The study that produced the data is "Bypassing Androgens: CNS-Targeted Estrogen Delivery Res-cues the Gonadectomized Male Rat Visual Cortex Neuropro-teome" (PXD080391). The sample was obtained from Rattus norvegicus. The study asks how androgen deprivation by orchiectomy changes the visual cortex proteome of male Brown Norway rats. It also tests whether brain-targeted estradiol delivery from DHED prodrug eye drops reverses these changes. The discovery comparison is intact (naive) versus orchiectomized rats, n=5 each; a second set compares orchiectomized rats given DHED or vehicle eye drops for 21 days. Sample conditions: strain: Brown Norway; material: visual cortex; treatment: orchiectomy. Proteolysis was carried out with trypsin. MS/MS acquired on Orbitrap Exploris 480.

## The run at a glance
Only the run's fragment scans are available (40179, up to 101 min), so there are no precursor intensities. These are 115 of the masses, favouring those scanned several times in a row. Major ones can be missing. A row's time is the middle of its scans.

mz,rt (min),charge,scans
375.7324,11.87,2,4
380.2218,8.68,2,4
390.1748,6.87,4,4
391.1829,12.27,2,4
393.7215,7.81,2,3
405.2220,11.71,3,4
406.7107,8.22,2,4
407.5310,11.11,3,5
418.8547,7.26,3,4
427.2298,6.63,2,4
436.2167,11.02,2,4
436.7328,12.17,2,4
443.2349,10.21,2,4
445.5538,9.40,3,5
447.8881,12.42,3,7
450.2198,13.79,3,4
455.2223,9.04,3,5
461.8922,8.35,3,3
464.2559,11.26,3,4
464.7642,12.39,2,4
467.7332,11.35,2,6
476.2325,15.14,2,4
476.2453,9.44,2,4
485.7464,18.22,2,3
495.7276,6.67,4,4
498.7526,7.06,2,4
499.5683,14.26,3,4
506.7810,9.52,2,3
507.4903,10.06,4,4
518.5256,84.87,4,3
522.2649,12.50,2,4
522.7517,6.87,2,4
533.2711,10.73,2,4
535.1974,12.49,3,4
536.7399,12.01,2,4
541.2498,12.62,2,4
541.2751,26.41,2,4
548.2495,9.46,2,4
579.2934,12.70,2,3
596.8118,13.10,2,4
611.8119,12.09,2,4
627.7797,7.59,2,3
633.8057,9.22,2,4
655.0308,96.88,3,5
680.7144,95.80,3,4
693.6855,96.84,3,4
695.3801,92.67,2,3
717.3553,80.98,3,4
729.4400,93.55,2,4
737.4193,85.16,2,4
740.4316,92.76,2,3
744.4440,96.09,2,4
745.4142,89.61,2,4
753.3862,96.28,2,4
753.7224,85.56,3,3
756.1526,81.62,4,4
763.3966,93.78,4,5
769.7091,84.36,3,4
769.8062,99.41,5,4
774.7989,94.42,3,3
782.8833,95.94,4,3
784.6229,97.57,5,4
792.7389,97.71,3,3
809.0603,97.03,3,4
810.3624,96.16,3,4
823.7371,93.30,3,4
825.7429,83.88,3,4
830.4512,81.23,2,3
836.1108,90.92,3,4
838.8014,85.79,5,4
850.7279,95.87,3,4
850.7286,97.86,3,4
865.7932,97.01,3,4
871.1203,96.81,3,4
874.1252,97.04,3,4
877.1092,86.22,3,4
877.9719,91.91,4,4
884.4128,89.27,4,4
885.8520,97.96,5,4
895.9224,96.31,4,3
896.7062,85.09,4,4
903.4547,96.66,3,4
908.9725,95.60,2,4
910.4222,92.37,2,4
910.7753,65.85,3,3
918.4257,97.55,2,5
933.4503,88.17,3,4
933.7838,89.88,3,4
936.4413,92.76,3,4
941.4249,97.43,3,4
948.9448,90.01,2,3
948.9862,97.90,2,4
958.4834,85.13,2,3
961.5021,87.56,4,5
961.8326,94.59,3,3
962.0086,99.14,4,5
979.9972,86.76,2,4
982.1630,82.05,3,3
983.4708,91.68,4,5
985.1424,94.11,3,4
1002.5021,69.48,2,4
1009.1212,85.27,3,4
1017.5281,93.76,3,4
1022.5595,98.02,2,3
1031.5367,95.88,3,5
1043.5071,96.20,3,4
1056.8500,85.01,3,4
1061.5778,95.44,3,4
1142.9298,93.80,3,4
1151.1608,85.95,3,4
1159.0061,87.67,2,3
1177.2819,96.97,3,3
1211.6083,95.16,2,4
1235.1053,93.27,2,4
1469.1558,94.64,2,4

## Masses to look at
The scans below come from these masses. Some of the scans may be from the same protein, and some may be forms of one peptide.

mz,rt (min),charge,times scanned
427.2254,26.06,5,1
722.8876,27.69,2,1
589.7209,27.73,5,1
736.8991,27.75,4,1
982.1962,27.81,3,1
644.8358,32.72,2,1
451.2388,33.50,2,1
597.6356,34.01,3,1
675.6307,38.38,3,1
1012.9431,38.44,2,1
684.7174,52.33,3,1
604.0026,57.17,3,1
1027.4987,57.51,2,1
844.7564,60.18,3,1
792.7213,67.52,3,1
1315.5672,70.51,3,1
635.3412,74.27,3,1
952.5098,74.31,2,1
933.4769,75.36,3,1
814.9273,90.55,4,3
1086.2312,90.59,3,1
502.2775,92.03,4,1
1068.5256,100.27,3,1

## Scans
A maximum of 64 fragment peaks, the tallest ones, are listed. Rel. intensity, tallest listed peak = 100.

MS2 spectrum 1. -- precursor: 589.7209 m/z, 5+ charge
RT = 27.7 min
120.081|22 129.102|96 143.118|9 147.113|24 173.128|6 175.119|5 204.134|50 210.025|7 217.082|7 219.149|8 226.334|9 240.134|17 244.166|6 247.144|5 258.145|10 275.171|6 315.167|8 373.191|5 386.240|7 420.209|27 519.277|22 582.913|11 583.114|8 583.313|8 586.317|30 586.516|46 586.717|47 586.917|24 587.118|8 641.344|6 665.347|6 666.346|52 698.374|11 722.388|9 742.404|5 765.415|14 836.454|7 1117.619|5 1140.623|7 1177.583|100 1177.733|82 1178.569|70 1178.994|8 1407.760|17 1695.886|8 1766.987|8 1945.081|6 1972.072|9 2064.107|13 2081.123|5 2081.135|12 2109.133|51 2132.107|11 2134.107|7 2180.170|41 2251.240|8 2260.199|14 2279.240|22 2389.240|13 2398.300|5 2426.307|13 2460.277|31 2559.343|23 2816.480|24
Best hit: KGTVVAEKERPHEGTRPVHAVFVSEGK [high]
Protein: Coronin-1A (Coro1a, Q91ZN1)
Peak identities:
129.102  y(1)-H2O
666.346  y(6)
2109.133  b(19)
204.134  y(2)
586.717  precursor-NH3^5 M+2
586.516  precursor-NH3^5 M+1
2180.170  b(20)
2460.277  y(22)
586.317  precursor-NH3^5
420.209  y(4)
147.113  y(1)
2816.480  y(26)
586.917  precursor-NH3^5 M+3
2559.343  y(23)
120.081  imm(F)
2279.240  b(21)
519.277  y(5)
240.134  EK-H2O internal
2260.199  y(20)
765.415  y(7)
2389.240  y(21)
2426.307  b(22)
2081.135  a(19)
2132.107  y(19)
258.145  EK internal
1972.072  b(18)
722.388  b(13)-H2O++
2251.240  a(21)
219.149  VF-CO internal
315.167  y(3)-H2O
386.240  b(4)
217.082  SE internal
836.454  y(8)
2398.300  a(22)
247.144  VF internal
742.404  y(14)++

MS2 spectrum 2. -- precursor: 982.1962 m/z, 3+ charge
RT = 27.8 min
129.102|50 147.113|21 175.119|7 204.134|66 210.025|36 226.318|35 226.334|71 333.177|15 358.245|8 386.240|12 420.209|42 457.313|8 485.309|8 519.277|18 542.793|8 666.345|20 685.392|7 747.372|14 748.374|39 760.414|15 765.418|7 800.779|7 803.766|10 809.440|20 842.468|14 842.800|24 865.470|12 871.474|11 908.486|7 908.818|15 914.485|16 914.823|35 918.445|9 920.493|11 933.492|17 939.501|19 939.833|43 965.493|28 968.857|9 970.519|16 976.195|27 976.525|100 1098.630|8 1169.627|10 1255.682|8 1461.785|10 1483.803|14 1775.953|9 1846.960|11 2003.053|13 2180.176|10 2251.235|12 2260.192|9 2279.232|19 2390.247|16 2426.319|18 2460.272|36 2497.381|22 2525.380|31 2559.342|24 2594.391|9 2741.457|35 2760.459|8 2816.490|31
Same neutral mass as scan 1, in a different charge state and at about the same time. Shared peaks include that scan's y(4), y(5), y(6), y(7), y(20), y(22), y(23) and y(26).
Best hit: KGTVVAEKERPHEGTRPVHAVFVSEGK [high]
Protein: Coronin-1A (Coro1a, Q91ZN1)
Peak identities:
976.525  precursor-NH3+++
204.134  y(2)
129.102  y(1)-H2O
939.833  y(26)+++ M+1
420.209  y(4)
2460.272  y(22)
2741.457  b(25)
2525.380  b(23)
2816.490  y(26)
976.195  precursor-H2O+++
2559.342  y(23)
2497.381  a(23)
147.113  y(1)
666.345  y(6)
939.501  y(26)+++
2279.232  b(21)
2426.319  b(22)
519.277  y(5)
333.177  y(3)
1483.803  y(14)
2003.053  y(18)
2251.235  a(21)
386.240  b(4)
1846.960  y(17)
920.493  y(25)+++
1169.627  y(11)
1461.785  b(13)
2180.176  b(20)
1775.953  b(16)
2260.192  y(20)
2594.391  b(24)-H2O
1098.630  b(10)
457.313  a(5)
358.245  a(4)
485.309  b(5)
765.418  y(7)
685.392  b(7)

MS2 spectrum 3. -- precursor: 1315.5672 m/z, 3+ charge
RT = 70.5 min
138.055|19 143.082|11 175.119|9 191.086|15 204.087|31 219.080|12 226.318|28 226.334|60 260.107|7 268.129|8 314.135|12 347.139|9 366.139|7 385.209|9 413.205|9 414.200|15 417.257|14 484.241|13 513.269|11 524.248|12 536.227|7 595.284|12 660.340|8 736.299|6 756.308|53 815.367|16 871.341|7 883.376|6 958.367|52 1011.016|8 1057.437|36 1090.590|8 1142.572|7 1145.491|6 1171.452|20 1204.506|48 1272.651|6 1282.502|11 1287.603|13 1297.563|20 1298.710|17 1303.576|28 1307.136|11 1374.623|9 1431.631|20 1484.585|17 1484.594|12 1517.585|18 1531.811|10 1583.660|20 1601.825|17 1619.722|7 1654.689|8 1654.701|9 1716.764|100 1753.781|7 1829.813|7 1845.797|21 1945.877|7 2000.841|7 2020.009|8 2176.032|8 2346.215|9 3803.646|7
Best hit: SMQPGSDQNHFC[Carbamidomethyl]QPTDVAVEPSTGAVFVSDGYC[Carbamidomethyl]NSR [fairly high]
Protein: Peptidylglycine alpha-amidating monooxygenase (Pam, P14925)
Peak identities:
1716.764  y(16)
756.308  y(6)
958.367  y(8)
1204.506  y(10)
1057.437  y(9)
1303.576  y(11)
1845.797  y(17)
1431.631  y(13)
1517.585  b(13)
414.200  PSTGA internal
191.086  a(2)
484.241  PTDVA internal
219.080  b(2)
314.135  PTD internal
513.269  PSTGAV internal
1374.623  y(12)
413.205  PTDV internal
385.209  DVAV internal
175.119  y(1)
347.139  b(3)
260.107  y(4)-NH3++
2000.841  b(18)
871.341  y(7)
1619.722  y(15)
536.227  y(4)

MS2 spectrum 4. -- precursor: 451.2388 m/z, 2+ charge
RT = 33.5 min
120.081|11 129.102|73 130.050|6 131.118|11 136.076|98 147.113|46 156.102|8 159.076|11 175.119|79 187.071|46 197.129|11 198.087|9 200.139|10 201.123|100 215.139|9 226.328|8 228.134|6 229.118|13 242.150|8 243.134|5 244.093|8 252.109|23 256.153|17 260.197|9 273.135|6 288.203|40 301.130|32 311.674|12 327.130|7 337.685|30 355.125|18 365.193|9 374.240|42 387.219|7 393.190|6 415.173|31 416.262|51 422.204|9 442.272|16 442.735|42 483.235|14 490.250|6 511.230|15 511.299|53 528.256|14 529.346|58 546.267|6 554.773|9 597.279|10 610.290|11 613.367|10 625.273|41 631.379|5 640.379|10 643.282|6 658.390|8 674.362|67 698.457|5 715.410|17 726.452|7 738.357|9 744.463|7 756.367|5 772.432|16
Best hit: EGGELQLR [high]
Protein: Lysosomal alpha-glucosidase (Gaa, Q6P7A9)
Peak identities:
175.119  y(1)
529.346  y(4)
416.262  y(3)
187.071  b(2)
288.203  y(2)
355.125  b(4)-H2O
715.410  y(6)
772.432  y(7)
159.076  a(2)
640.379  y(5)-H2O
244.093  b(3)
658.390  y(5)

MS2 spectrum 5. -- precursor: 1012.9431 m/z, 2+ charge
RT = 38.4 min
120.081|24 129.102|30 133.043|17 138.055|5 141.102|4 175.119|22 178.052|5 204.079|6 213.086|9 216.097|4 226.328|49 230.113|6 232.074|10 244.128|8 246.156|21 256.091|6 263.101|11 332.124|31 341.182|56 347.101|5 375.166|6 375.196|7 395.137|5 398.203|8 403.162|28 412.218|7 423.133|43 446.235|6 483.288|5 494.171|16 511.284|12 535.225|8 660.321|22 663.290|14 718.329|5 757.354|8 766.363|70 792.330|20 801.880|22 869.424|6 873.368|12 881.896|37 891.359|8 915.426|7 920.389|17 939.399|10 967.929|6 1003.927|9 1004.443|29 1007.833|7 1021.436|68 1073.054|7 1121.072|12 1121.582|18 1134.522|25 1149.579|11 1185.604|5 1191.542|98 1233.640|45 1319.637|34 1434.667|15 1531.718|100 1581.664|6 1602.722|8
Best hit: FDC[Carbamidomethyl]APDKGITQEQC[Carbamidomethyl]EAR [high]
Protein: Lysosomal alpha-glucosidase (Gaa, Q6P7A9)
Peak identities:
1531.718  y(13)
1191.542  y(10)
766.363  y(13)++
1021.436  y(8)
341.182  PDK internal
423.133  b(3)
881.896  y(15)++
1319.637  y(11)
1004.443  b(9)
1134.522  y(9)
120.081  imm(F)
801.880  y(14)++
175.119  y(1)
660.321  y(11)++
246.156  y(2)
792.330  y(6)
133.043  imm(C(cam))
920.389  y(7)
494.171  b(4)
1434.667  y(12)
663.290  y(5)
511.284  PDKGI internal
263.101  b(2)
232.074  C[Carbamidomethyl]A internal
213.086  PD internal
535.225  y(4)
244.128  DK internal
891.359  b(8)
757.354  y(13)-H2O++
398.203  PDKG internal
412.218  APDK internal
375.196  y(3)
204.079  C[Carbamidomethyl]A-CO internal
230.113  TQ internal
395.137  a(3)
347.101  DC[Carbamidomethyl]A internal

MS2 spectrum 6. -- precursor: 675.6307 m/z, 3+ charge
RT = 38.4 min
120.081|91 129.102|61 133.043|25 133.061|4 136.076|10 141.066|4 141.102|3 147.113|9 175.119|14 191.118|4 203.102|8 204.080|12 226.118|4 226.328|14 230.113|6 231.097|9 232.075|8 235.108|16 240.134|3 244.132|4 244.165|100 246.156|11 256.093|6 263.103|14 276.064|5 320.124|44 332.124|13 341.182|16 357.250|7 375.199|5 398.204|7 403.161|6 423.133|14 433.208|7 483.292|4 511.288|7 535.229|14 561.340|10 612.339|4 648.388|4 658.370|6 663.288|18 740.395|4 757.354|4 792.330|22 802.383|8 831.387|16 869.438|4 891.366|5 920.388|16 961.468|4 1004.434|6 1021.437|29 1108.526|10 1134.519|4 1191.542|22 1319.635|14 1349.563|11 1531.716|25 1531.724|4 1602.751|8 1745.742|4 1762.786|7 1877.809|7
The same neutral mass as scan 5, at another charge and at about the same time. The peaks in common include scan 5's y(5), y(6), y(7), y(8), y(9), y(10), y(11) and y(13).
Best hit: FDC[Carbamidomethyl]APDKGITQEQC[Carbamidomethyl]EAR [high]
Protein: Lysosomal alpha-glucosidase (Gaa, Q6P7A9)
Peak identities:
120.081  imm(F)
1021.437  y(8)
133.043  imm(C(cam))
1531.716  y(13)
1191.542  y(10)
792.330  y(6)
663.288  y(5)
235.108  a(2)
341.182  PDK internal
920.388  y(7)
263.103  b(2)
175.119  y(1)
1319.635  y(11)
535.229  y(4)
423.133  b(3)
204.080  C[Carbamidomethyl]A-CO internal
246.156  y(2)
1602.751  y(14)
232.075  C[Carbamidomethyl]A internal
511.288  PDKGI internal
1762.786  y(15)
398.204  PDKG internal
1877.809  y(16)
230.113  TQ internal
276.064  DC[Carbamidomethyl] internal
375.199  y(3)
891.366  b(8)
1134.519  y(9)
612.339  PDKGIT internal
1745.742  y(15)-NH3
757.354  y(13)-H2O++

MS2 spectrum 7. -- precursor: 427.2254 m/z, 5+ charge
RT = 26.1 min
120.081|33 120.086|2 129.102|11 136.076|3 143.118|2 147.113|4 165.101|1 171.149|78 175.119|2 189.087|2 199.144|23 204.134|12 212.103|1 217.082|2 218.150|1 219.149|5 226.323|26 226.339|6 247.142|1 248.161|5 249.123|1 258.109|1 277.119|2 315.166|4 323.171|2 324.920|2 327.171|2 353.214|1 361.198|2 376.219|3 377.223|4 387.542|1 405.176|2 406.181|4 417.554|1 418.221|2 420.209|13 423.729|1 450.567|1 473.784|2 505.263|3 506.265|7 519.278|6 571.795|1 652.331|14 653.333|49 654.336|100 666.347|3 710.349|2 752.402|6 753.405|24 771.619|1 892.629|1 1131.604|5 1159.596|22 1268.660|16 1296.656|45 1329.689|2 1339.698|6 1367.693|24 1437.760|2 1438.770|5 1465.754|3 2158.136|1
Relative to scan 2, the neutral mass is about 812.48 Da lighter. The peaks in common include scan 2's y(1), y(2), y(4), y(5) and y(6). Moved by the same mass: scan 2's b(20) to 1367.693 (b(12) here).
Best hit: ERPHEGTRPVHAVFVSEGK [fairly high]
Protein: Coronin-1A (Coro1a, Q91ZN1)
Peak identities:
1296.656  b(11)
120.081  imm(F)
1367.693  b(12)
1159.596  b(10)
1268.660  a(11)
420.209  y(4)
204.134  y(2)
129.102  y(1)-H2O
1339.698  a(12)
519.278  y(5)
1131.604  a(10)
147.113  y(1)
315.166  y(3)-H2O
666.347  y(6)

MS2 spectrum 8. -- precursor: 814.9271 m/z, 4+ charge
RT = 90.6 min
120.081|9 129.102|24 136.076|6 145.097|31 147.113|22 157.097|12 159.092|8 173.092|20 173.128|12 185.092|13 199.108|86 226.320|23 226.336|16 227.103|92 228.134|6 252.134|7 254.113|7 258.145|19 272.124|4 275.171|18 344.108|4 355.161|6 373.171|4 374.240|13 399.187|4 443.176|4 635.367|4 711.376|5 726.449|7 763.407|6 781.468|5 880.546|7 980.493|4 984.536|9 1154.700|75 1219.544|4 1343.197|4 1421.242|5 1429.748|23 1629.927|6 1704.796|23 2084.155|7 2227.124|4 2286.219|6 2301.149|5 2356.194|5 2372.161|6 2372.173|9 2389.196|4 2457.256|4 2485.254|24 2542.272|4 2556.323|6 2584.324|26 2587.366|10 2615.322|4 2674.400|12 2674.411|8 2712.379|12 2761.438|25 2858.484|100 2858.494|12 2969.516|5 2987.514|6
Best hit: ATPEPSSTLSSDTVSRLEEDVRNLNAIVQK [fairly high]
Protein: Coronin-1A (Coro1a, Q91ZN1)
Peak identities:
2858.484  y(26)
227.103  PE internal
199.108  TP internal
1154.700  y(10)
145.097  a(2)
2761.438  y(25)
129.102  y(1)-H2O
1429.748  y(26)++
147.113  y(1)
173.092  b(2)
258.145  y(2)-NH3
275.171  y(2)
185.092  PS internal
374.240  y(3)
2674.400  y(24)
157.097  PS-CO internal
2587.366  y(23)
2084.155  y(18)
252.134  b(3)-H2O
254.113  PSS-H2O internal
2987.514  y(27)
228.134  NL internal
2286.219  y(20)
2356.194  y(21)-NH3
2969.516  y(27)-H2O
1421.242  y(26)-NH3++
373.171  PSST internal
272.124  PSS internal
635.367  y(11)++
399.187  b(4)

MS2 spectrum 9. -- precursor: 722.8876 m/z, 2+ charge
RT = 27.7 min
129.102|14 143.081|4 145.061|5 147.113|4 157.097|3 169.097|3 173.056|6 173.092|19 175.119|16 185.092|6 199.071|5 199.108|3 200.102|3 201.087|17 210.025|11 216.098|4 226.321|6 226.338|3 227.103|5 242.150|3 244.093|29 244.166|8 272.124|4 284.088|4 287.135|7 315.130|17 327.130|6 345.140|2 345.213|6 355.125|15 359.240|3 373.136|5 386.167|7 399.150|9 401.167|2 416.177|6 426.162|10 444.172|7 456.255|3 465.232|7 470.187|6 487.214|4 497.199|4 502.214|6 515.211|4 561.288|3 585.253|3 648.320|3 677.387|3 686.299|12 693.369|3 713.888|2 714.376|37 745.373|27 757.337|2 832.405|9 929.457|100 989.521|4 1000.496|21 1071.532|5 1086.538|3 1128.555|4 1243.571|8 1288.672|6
Best hit: RGLEVNKC[Carbamidomethyl]EIAR [fairly high]
Protein: Coronin-1A (Coro1a, Q91ZN1)
Peak identities:
714.376  precursor-NH3++
175.119  y(1)
1288.672  y(11)
989.521  y(8)
456.255  b(4)
359.240  y(3)
1086.538  b(9)
648.320  y(5)
713.888  precursor-H2O++
Likely also present: AEDGAAPSPSSETPK (2+), giving y(1) 147.113, b(2) 201.087, y(2) 244.166, y(3) 345.213, b(4) 373.136, b(5) 444.172, b(6) 515.211, y(5) 561.288, y(7) 745.373, y(8) 832.405, y(9) 929.457, y(10) 1000.496, y(11) 1071.532, y(12) 1128.555

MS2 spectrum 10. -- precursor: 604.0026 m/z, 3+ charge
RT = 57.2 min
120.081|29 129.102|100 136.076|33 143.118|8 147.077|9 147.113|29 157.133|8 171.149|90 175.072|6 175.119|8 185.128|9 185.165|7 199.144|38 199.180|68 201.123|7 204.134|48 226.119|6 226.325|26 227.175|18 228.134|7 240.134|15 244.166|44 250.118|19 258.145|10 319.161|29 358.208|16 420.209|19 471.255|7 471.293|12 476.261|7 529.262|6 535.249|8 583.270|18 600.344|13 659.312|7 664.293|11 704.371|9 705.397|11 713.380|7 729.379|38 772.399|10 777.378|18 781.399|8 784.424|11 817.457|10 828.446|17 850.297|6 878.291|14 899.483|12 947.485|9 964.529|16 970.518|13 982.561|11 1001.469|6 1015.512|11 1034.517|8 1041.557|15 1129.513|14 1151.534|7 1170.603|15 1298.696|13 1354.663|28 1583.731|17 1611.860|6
Best hit: VVIAEKEAAAVEELNPK [high]
Protein: Nucleosome assembly protein 1-like 4 (Nap1l4, Q5U2Z3)
Peak identities:
129.102  y(1)-H2O
171.149  a(2)
244.166  y(2)
729.379  y(6)
199.144  b(2)
147.113  y(1)
828.446  y(7)
358.208  y(3)
1041.557  y(10)
1170.603  y(11)
1298.696  y(12)
970.518  y(9)
899.483  y(8)
471.293  y(4)
982.561  b(10)
1611.860  y(15)

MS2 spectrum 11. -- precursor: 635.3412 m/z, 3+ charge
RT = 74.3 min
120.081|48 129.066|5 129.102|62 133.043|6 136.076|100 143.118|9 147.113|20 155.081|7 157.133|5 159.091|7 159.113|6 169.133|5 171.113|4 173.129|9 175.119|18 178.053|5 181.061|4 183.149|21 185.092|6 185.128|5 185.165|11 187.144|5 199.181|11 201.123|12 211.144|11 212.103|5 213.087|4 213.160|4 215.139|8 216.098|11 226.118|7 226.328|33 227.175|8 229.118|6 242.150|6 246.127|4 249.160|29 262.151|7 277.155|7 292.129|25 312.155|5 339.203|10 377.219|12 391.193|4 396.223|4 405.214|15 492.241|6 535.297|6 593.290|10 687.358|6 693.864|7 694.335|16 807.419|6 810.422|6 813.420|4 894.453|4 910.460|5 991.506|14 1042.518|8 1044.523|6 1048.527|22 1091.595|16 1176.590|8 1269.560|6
Best hit: AGYIIPLQGPSLTTTESR [high]
Protein: Lysosomal alpha-glucosidase (Gaa, Q6P7A9)
Peak identities:
136.076  imm(Y)
292.129  b(3)
1048.527  y(10)
175.119  y(1)
694.335  y(6)
405.214  b(4)
991.506  y(9)
377.219  a(4)
593.290  y(5)
339.203  PLQ internal
1176.590  y(11)
693.864  y(13)++
262.151  y(2)
807.419  y(7)
492.241  y(4)
129.066  b(2)
396.223  PLQG internal
391.193  y(3)
894.453  y(8)

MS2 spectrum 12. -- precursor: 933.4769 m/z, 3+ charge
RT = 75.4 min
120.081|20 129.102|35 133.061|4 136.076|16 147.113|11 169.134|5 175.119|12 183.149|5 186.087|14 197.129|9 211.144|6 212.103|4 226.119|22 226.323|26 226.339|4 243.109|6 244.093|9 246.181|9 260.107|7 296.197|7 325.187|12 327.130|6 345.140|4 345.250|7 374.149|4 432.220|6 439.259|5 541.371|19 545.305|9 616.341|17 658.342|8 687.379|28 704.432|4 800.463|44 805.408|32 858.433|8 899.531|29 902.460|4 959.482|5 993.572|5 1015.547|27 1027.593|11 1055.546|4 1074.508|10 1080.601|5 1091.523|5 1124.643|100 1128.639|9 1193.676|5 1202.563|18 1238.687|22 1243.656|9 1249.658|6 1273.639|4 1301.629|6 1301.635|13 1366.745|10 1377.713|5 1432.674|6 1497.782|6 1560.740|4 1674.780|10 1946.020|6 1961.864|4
Best hit: NASNTEKLTDQVMQNPQVLAALQER [high]
Protein: Nucleosome assembly protein 1-like 4 (Nap1l4, Q5U2Z3)
Peak identities:
1124.643  y(10)
800.463  y(7)
899.531  y(8)
687.379  y(6)
226.119  PQ internal
1238.687  y(11)
1202.563  b(11)
616.341  y(5)
186.087  b(2)
1301.635  b(12)
175.119  y(1)
325.187  PQV internal
1027.593  y(9)
1674.780  b(15)
1366.745  y(12)
1074.508  b(10)
244.093  DQ internal
545.305  y(4)
858.433  b(8)
260.107  MQ internal
432.220  y(3)
1432.674  b(13)
243.109  QN internal
327.130  NTE-H2O internal
1497.782  y(13)
959.482  b(9)
1560.740  b(14)
345.140  NTE internal
1273.639  a(12)
374.149  MQN internal
212.103  NP internal
Likely also present: KLGTEEFPLIDQTFYPNHKEM[Oxidation]LSSTTYPVVVK (4+), giving y(1) 147.113, y(2) 246.181, y(3) 345.250, y(5) 541.371, b(6) 658.342, y(6) 704.432, b(7) 805.408, b(8) 902.460, b(9) 1015.547, y(10) 1080.601, y(11) 1193.676, b(11) 1243.656

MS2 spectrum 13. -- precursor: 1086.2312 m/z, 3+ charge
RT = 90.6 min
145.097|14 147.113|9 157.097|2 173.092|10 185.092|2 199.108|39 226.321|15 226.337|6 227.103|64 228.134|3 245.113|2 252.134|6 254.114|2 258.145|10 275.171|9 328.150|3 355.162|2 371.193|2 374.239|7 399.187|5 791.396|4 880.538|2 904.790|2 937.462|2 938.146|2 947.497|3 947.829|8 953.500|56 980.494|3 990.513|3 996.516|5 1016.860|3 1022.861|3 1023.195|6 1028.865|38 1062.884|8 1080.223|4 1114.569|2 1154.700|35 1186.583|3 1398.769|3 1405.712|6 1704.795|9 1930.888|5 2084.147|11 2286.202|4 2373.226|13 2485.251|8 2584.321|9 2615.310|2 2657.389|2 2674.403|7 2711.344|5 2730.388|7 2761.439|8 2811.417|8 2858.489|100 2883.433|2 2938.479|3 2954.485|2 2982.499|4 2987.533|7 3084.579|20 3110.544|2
The same neutral mass as scan 8, at another charge and at about the same time. Shared peaks include scan 8's y(3), y(10), y(18), y(20), y(24), y(25), y(26) and y(27).
Best hit: ATPEPSSTLSSDTVSRLEEDVRNLNAIVQK [fairly high]
Protein: Coronin-1A (Coro1a, Q91ZN1)
Peak identities:
2858.489  y(26)
227.103  PE internal
199.108  TP internal
1028.865  y(28)+++
1154.700  y(10)
3084.579  y(28)
145.097  a(2)
2373.226  y(21)
2084.147  y(18)
173.092  b(2)
258.145  y(2)-NH3
275.171  y(2)
147.113  y(1)
2761.439  y(25)
374.239  y(3)
2987.533  y(27)
2674.403  y(24)
252.134  b(3)-H2O
399.187  b(4)
996.516  y(27)+++
2286.202  y(20)
1080.223  precursor-H2O+++
2982.499  b(28)
1398.769  y(12)
228.134  NL internal
328.150  TPE internal
371.193  a(4)
157.097  PS-CO internal
3110.544  b(29)
2657.389  y(24)-NH3
2883.433  b(27)
185.092  PS internal

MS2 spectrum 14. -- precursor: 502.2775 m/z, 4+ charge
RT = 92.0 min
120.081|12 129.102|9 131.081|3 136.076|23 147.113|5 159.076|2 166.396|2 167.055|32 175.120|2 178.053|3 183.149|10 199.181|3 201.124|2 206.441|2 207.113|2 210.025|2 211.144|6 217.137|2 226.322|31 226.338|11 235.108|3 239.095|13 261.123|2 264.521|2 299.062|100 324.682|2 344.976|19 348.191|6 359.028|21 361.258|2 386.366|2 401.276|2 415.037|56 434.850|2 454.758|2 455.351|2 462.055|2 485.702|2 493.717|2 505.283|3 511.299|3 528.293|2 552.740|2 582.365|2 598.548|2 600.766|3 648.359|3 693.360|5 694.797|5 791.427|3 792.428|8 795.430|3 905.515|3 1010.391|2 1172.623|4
Best hit: YALLPYLYTLFHGAHVK [high]
Protein: Lysosomal alpha-glucosidase (Gaa, Q6P7A9)
Peak identities:
136.076  imm(Y)
120.081  imm(F)
129.102  y(1)-H2O
348.191  b(3)
147.113  y(1)
1172.623  y(10)
235.108  b(2)
648.359  y(6)
511.299  y(5)
795.430  y(7)
505.283  y(9)++
324.682  y(6)++
207.113  a(2)
454.758  y(8)++

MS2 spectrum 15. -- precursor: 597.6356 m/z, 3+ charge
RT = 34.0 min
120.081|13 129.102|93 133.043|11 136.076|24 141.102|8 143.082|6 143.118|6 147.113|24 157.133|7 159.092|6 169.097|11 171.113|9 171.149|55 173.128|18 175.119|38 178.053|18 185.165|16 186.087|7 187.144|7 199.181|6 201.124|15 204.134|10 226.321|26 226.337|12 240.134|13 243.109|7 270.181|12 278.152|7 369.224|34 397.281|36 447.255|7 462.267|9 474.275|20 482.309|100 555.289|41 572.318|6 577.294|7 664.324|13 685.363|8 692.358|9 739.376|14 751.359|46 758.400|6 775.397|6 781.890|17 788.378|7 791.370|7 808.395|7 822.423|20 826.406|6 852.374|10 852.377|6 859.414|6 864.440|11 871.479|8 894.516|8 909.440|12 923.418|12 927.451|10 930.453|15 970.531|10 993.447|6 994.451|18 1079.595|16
Best hit: RATPEPSSTLSSDTVSR [high]
Protein: Coronin-1A (Coro1a, Q91ZN1)
Peak identities:
751.359  y(7)
555.289  b(5)
175.119  y(1)
739.376  b(7)
664.324  y(6)
909.440  b(9)-H2O
864.440  y(8)
927.451  b(9)
462.267  y(4)
577.294  y(5)
808.395  b(8)-H2O
826.406  b(8)
Likely also present: VVAAC[Carbamidomethyl]AM[Oxidation]PVMK (2+), giving y(1) 147.113, b(3) 270.181, y(2) 278.152, y(4) 474.275, y(7) 852.377, y(8) 923.418, y(9) 994.451

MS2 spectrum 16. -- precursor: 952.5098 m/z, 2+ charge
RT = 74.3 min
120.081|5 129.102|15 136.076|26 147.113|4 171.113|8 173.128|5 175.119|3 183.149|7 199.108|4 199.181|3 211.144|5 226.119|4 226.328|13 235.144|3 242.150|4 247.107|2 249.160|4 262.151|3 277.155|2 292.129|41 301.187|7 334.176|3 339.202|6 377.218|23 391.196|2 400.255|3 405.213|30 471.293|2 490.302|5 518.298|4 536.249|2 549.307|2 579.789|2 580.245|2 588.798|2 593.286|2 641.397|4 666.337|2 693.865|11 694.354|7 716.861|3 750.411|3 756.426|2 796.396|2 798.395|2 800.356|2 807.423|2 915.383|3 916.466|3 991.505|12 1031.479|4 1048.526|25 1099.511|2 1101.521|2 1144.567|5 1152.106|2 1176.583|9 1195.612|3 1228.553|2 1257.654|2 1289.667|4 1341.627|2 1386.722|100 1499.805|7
The same neutral mass as scan 11, in a different charge state and at about the same time. The peaks in common include that scan's y(2), y(3), y(5), y(7), y(9), y(10), y(11) and y(13)++.
Best hit: AGYIIPLQGPSLTTTESR [high]
Protein: Lysosomal alpha-glucosidase (Gaa, Q6P7A9)
Peak identities:
1386.722  y(13)
292.129  b(3)
405.213  b(4)
136.076  imm(Y)
1048.526  y(10)
377.218  a(4)
991.505  y(9)
693.865  y(13)++
1176.583  y(11)
1499.805  y(14)
183.149  IP-CO internal
339.202  PLQ internal
211.144  IP internal
490.302  a(5)
1289.667  y(12)
249.160  YI-CO internal
518.298  b(5)
242.150  LQ internal
175.119  y(1)
750.411  y(14)++
262.151  y(2)
334.176  GYI internal
277.155  YI internal
579.789  y(11)-H2O++
391.196  y(3)
593.286  y(5)
807.423  y(7)
588.798  y(11)++

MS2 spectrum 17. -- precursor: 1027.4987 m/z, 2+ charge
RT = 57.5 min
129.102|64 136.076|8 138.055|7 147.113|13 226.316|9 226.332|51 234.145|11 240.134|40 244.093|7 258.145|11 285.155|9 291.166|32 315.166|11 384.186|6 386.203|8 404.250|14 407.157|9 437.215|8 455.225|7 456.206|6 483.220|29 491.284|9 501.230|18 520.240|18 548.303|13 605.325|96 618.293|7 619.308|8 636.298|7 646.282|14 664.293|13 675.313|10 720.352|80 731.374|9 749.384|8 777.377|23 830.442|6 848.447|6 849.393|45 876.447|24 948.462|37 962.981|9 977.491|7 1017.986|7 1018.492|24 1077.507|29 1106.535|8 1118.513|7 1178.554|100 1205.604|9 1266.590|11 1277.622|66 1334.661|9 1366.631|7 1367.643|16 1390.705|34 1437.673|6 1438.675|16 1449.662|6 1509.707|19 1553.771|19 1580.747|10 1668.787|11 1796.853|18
Best hit: RFGFPEGSVEGLGSC[Carbamidomethyl]IWR [very low]
Protein: RCG40478, isoform CRA_m (rCG_40478, A6I6I2), if the peptide is right
Peak identities:
605.325  b(5)
948.462  y(8)
1077.507  y(9)
1018.492  precursor-H2O++
1580.747  b(15)
1106.535  b(10)
977.491  b(9)
1449.662  y(13)

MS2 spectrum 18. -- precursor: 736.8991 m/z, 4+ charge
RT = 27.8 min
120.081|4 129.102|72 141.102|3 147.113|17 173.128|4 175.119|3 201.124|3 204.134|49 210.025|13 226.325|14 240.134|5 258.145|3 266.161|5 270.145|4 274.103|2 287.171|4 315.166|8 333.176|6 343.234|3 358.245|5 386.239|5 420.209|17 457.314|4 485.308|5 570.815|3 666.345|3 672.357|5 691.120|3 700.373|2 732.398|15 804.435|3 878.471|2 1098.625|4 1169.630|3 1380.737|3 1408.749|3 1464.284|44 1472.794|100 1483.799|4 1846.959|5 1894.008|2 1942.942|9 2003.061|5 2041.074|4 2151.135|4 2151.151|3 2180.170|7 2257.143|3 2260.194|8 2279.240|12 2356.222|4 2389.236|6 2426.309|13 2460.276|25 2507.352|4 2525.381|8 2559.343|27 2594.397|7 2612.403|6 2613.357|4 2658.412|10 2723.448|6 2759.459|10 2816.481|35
Same neutral mass as scan 2, at another charge and at about the same time. Shared peaks include scan 2's y(11), y(14), y(17), y(18), y(20), y(22), y(23) and y(26).
Best hit: KGTVVAEKERPHEGTRPVHAVFVSEGK [high]
Protein: Coronin-1A (Coro1a, Q91ZN1)
Peak identities:
1472.794  precursor++
129.102  y(1)-H2O
204.134  y(2)
2816.481  y(26)
2559.343  y(23)
2460.276  y(22)
420.209  y(4)
147.113  y(1)
732.398  precursor-H2O++++
2426.309  b(22)
2279.240  b(21)
2759.459  y(25)
2658.412  y(24)
2525.381  b(23)
315.166  y(3)-H2O
2260.194  y(20)
2180.170  b(20)
2594.397  b(24)-H2O
2389.236  y(21)
2612.403  b(24)
333.176  y(3)
2723.448  b(25)-H2O
240.134  EK-H2O internal
386.239  b(4)
2003.061  y(18)
358.245  a(4)
1846.959  y(17)
485.308  b(5)
120.081  imm(F)
2507.352  b(23)-H2O
270.145  b(3)-NH3
287.171  b(3)
173.128  TV-CO internal
1483.799  y(14)
1098.625  b(10)
457.314  a(5)
666.345  y(6)
1408.749  y(26)++
201.124  TV internal
1169.630  y(11)
258.145  EK internal
274.103  SEG internal

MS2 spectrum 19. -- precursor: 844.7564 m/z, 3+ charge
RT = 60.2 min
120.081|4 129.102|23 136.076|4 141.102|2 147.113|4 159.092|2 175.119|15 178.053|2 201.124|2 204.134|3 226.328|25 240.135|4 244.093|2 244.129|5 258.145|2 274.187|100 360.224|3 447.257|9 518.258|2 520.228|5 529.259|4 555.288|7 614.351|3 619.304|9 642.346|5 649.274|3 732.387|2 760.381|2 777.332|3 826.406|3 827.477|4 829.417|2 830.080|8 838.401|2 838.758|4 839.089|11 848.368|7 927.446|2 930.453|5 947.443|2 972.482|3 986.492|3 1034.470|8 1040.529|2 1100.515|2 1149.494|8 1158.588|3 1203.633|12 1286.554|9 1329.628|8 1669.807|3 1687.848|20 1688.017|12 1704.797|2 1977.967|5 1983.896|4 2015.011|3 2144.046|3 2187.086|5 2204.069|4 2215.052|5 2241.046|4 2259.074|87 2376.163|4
Against scan 15, the neutral mass is about 741.36 Da heavier. The peaks in common include that scan's b(5), b(8), b(9) and y(1). Moved by the same mass: scan 15's y(4) to 1203.633 (y(10) here).
Best hit: RATPEPSSTLSSDTVSRLEEDVR [high]
Protein: Coronin-1A (Coro1a, Q91ZN1)
Peak identities:
274.187  y(2)
2259.074  b(21)
175.119  y(1)
1203.633  y(10)
839.089  precursor-H2O+++ M+1
1329.628  b(13)
555.288  b(5)
1977.967  y(18)
838.758  precursor-H2O+++
2241.046  b(21)-H2O
2376.163  y(22)
2204.069  y(20)
2015.011  b(19)
2144.046  b(20)
826.406  b(8)
986.492  y(8)-NH3
201.124  LS internal
760.381  y(6)
927.446  b(9)
1040.529  b(10)
518.258  y(4)

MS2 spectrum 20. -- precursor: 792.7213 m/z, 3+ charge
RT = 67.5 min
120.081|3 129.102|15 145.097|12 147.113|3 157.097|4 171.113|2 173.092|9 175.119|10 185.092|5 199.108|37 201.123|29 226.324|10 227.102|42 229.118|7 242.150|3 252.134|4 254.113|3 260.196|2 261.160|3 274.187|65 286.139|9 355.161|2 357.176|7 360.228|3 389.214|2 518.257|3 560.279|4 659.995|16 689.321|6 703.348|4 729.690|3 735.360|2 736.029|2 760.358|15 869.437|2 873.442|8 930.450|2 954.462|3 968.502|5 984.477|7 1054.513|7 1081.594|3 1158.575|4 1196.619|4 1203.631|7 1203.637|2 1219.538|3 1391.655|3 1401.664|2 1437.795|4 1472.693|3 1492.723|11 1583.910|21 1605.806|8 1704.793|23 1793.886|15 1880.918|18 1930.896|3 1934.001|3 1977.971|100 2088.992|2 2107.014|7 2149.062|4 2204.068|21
Relative to scan 19, this peptide measures about 156.11 Da lighter. Recurring here: scan 19's y(1), y(2), y(4), y(10), y(18) and y(20).
Best hit: ATPEPSSTLSSDTVSRLEEDVR [high]
Protein: Coronin-1A (Coro1a, Q91ZN1)
Peak identities:
1977.971  y(18)
274.187  y(2)
227.102  PE internal
199.108  TP internal
201.123  LS internal
2204.068  y(20)
1880.918  y(17)
1793.886  y(16)
145.097  a(2)
1492.723  y(13)
175.119  y(1)
173.092  b(2)
1605.806  y(14)
1203.631  y(10)
2107.014  y(19)
185.092  PS internal
157.097  PS-CO internal
703.348  y(12)++
252.134  b(3)-H2O
518.257  y(4)
242.150  a(3)
2088.992  y(19)-H2O
735.360  y(20)+++
389.214  y(3)
171.113  TP-CO internal

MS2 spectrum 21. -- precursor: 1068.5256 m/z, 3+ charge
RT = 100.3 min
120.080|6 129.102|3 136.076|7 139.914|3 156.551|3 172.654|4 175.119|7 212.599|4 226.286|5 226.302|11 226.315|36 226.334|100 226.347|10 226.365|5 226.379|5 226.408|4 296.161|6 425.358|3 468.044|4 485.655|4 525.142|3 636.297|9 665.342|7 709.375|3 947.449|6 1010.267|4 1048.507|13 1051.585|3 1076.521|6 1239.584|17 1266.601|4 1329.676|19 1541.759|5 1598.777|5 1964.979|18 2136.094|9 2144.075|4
Best hit: KSDLFQEDLYPPTAGPDPALTAEEWLSGR [fairly high]
Protein: Coronin-1A (Coro1a, Q91ZN1)
Peak identities:
1329.676  y(12)
1964.979  y(19)
1239.584  b(10)
1048.507  y(9)
136.076  imm(Y)
665.342  y(12)++
175.119  y(1)
1076.521  b(9)
296.161  b(5)++
120.080  imm(F)
947.449  y(8)
1541.759  y(14)
1598.777  y(15)

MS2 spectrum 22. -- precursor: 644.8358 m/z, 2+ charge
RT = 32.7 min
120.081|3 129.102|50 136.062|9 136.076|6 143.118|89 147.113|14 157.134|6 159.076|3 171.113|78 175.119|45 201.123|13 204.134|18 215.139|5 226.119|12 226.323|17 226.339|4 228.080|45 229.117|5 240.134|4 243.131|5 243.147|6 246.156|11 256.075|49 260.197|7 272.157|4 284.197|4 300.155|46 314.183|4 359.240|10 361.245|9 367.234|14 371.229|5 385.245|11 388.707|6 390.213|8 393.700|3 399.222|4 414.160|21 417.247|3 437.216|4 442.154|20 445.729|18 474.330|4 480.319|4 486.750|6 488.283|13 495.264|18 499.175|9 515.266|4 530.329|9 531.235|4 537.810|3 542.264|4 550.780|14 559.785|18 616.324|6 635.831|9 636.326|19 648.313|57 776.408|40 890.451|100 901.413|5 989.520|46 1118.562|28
Relative to scan 9, the neutral mass is about 156.10 Da lighter. The peaks in common include that scan's y(1), y(3), y(5) and y(8). Shifted by that mass: scan 9's b(4) to 300.155 (b(3) here).
Best hit: GLEVNKC[Carbamidomethyl]EIAR [high]
Protein: Coronin-1A (Coro1a, Q91ZN1)
Peak identities:
890.451  y(7)
143.118  a(2)
171.113  b(2)
648.313  y(5)
989.520  y(8)
300.155  b(3)
175.119  y(1)
776.408  y(6)
1118.562  y(9)
636.326  precursor-NH3++
559.785  y(9)++
445.729  y(7)++
495.264  y(8)++
550.780  y(9)-H2O++
488.283  y(4)
201.123  EV-CO internal
246.156  y(2)
359.240  y(3)
635.831  precursor-H2O++
243.147  NK internal
616.324  y(10)++
486.750  y(8)-NH3++
388.707  y(6)++
229.117  EV internal
371.229  a(4)
437.216  y(7)-NH3++
272.157  a(3)
399.222  b(4)

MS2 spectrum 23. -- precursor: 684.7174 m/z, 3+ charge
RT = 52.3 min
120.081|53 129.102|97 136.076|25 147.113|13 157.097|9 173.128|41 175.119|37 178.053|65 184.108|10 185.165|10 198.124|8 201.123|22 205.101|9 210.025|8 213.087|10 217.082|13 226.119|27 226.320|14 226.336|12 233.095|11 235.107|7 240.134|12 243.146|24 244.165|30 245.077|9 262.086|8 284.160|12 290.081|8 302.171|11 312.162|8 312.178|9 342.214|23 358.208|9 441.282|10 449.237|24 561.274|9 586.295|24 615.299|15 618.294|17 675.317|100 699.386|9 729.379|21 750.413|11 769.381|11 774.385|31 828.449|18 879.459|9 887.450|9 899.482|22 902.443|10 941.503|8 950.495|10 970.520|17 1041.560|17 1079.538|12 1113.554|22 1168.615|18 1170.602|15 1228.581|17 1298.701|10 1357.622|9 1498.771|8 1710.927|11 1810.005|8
Against scan 10, the neutral mass is about 242.14 Da heavier. Recurring here: scan 10's y(3), y(6), y(7), y(8), y(9), y(10), y(11) and y(12). Moved by the same mass: that scan's b(2) to 441.282 (b(4) here).
Best hit: NKVVIAEKEAAAVEELNPK [high]
Protein: Nucleosome assembly protein 1-like 4 (Nap1l4, Q5U2Z3)
Peak identities:
129.102  y(1)-H2O
244.165  y(2)
226.119  b(2)-NH3
243.146  b(2)
342.214  b(3)
899.482  y(8)
729.379  y(6)
828.449  y(7)
1041.560  y(10)
970.520  y(9)
1170.602  y(11)
147.113  y(1)
1710.927  y(16)
1298.701  y(12)
441.282  b(4)
358.208  y(3)
1810.005  y(17)
1498.771  y(14)
Likely also present: SLTMVEDNDDEEEDGDELLHHHR (4+), giving y(1) 175.119, b(2) 201.123, b(3) 302.171, y(2) 312.178, y(3) 449.237, y(4) 586.295, y(7) 941.503, y(9) 1113.554, y(10) 1228.581, y(11) 1357.622

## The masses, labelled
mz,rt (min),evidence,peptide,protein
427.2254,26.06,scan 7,ERPHEGTRPVHAVFVSEGK,Coro1a
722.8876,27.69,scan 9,RGLEVNKC[Carbamidomethyl]EIAR,Coro1a
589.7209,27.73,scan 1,KGTVVAEKERPHEGTRPVHAVFVSEGK,Coro1a
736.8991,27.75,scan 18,KGTVVAEKERPHEGTRPVHAVFVSEGK,Coro1a
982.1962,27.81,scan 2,KGTVVAEKERPHEGTRPVHAVFVSEGK,Coro1a
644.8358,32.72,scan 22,GLEVNKC[Carbamidomethyl]EIAR,Coro1a
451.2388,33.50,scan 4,EGGELQLR,Gaa
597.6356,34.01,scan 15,RATPEPSSTLSSDTVSR,Coro1a
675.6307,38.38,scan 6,FDC[Carbamidomethyl]APDKGITQEQC[Carbamidomethyl]EAR,Gaa
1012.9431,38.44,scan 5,FDC[Carbamidomethyl]APDKGITQEQC[Carbamidomethyl]EAR,Gaa
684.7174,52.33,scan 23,NKVVIAEKEAAAVEELNPK,Nap1l4
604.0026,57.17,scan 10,VVIAEKEAAAVEELNPK,Nap1l4
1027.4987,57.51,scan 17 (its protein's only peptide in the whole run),RFGFPEGSVEGLGSC[Carbamidomethyl]IWR (only a guess),"RCG40478, isoform CRA_m (A6I6I2), if the peptide is right (rests on one peptide)"
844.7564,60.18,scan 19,RATPEPSSTLSSDTVSRLEEDVR,Coro1a
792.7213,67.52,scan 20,ATPEPSSTLSSDTVSRLEEDVR,Coro1a
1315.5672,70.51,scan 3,SMQPGSDQNHFC[Carbamidomethyl]QPTDVAVEPSTGAVFVSDGYC[Carbamidomethyl]NSR,Pam
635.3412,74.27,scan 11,AGYIIPLQGPSLTTTESR,Gaa
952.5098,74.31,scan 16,AGYIIPLQGPSLTTTESR,Gaa
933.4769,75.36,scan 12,NASNTEKLTDQVMQNPQVLAALQER,Nap1l4
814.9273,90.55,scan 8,ATPEPSSTLSSDTVSRLEEDVRNLNAIVQK,Coro1a
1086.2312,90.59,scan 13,ATPEPSSTLSSDTVSRLEEDVRNLNAIVQK,Coro1a
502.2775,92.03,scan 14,YALLPYLYTLFHGAHVK,Gaa
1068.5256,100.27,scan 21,KSDLFQEDLYPPTAGPDPALTAEEWLSGR,Coro1a

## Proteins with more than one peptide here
- Scans 1, 2, 7, 8, 9, 13, 15, 18, 19, 20, 21 and 22: 9 peptides of Coronin-1A (Coro1a, Q91ZN1). These scans cover residues 207-233, 325-336, 355-383 and 416-446 of its 461 residues.
- Scans 4, 5, 6, 11, 14 and 16: 4 peptides of Lysosomal alpha-glucosidase (Gaa, Q6P7A9). These scans cover residues 90-106, 703-719, 821-838 and 896-903 of its 953 residues.
- Scans 10, 12 and 23: 3 peptides of Nucleosome assembly protein 1-like 4 (Nap1l4, Q5U2Z3). These scans cover residues 20-44 and 139-157 of its 386 residues.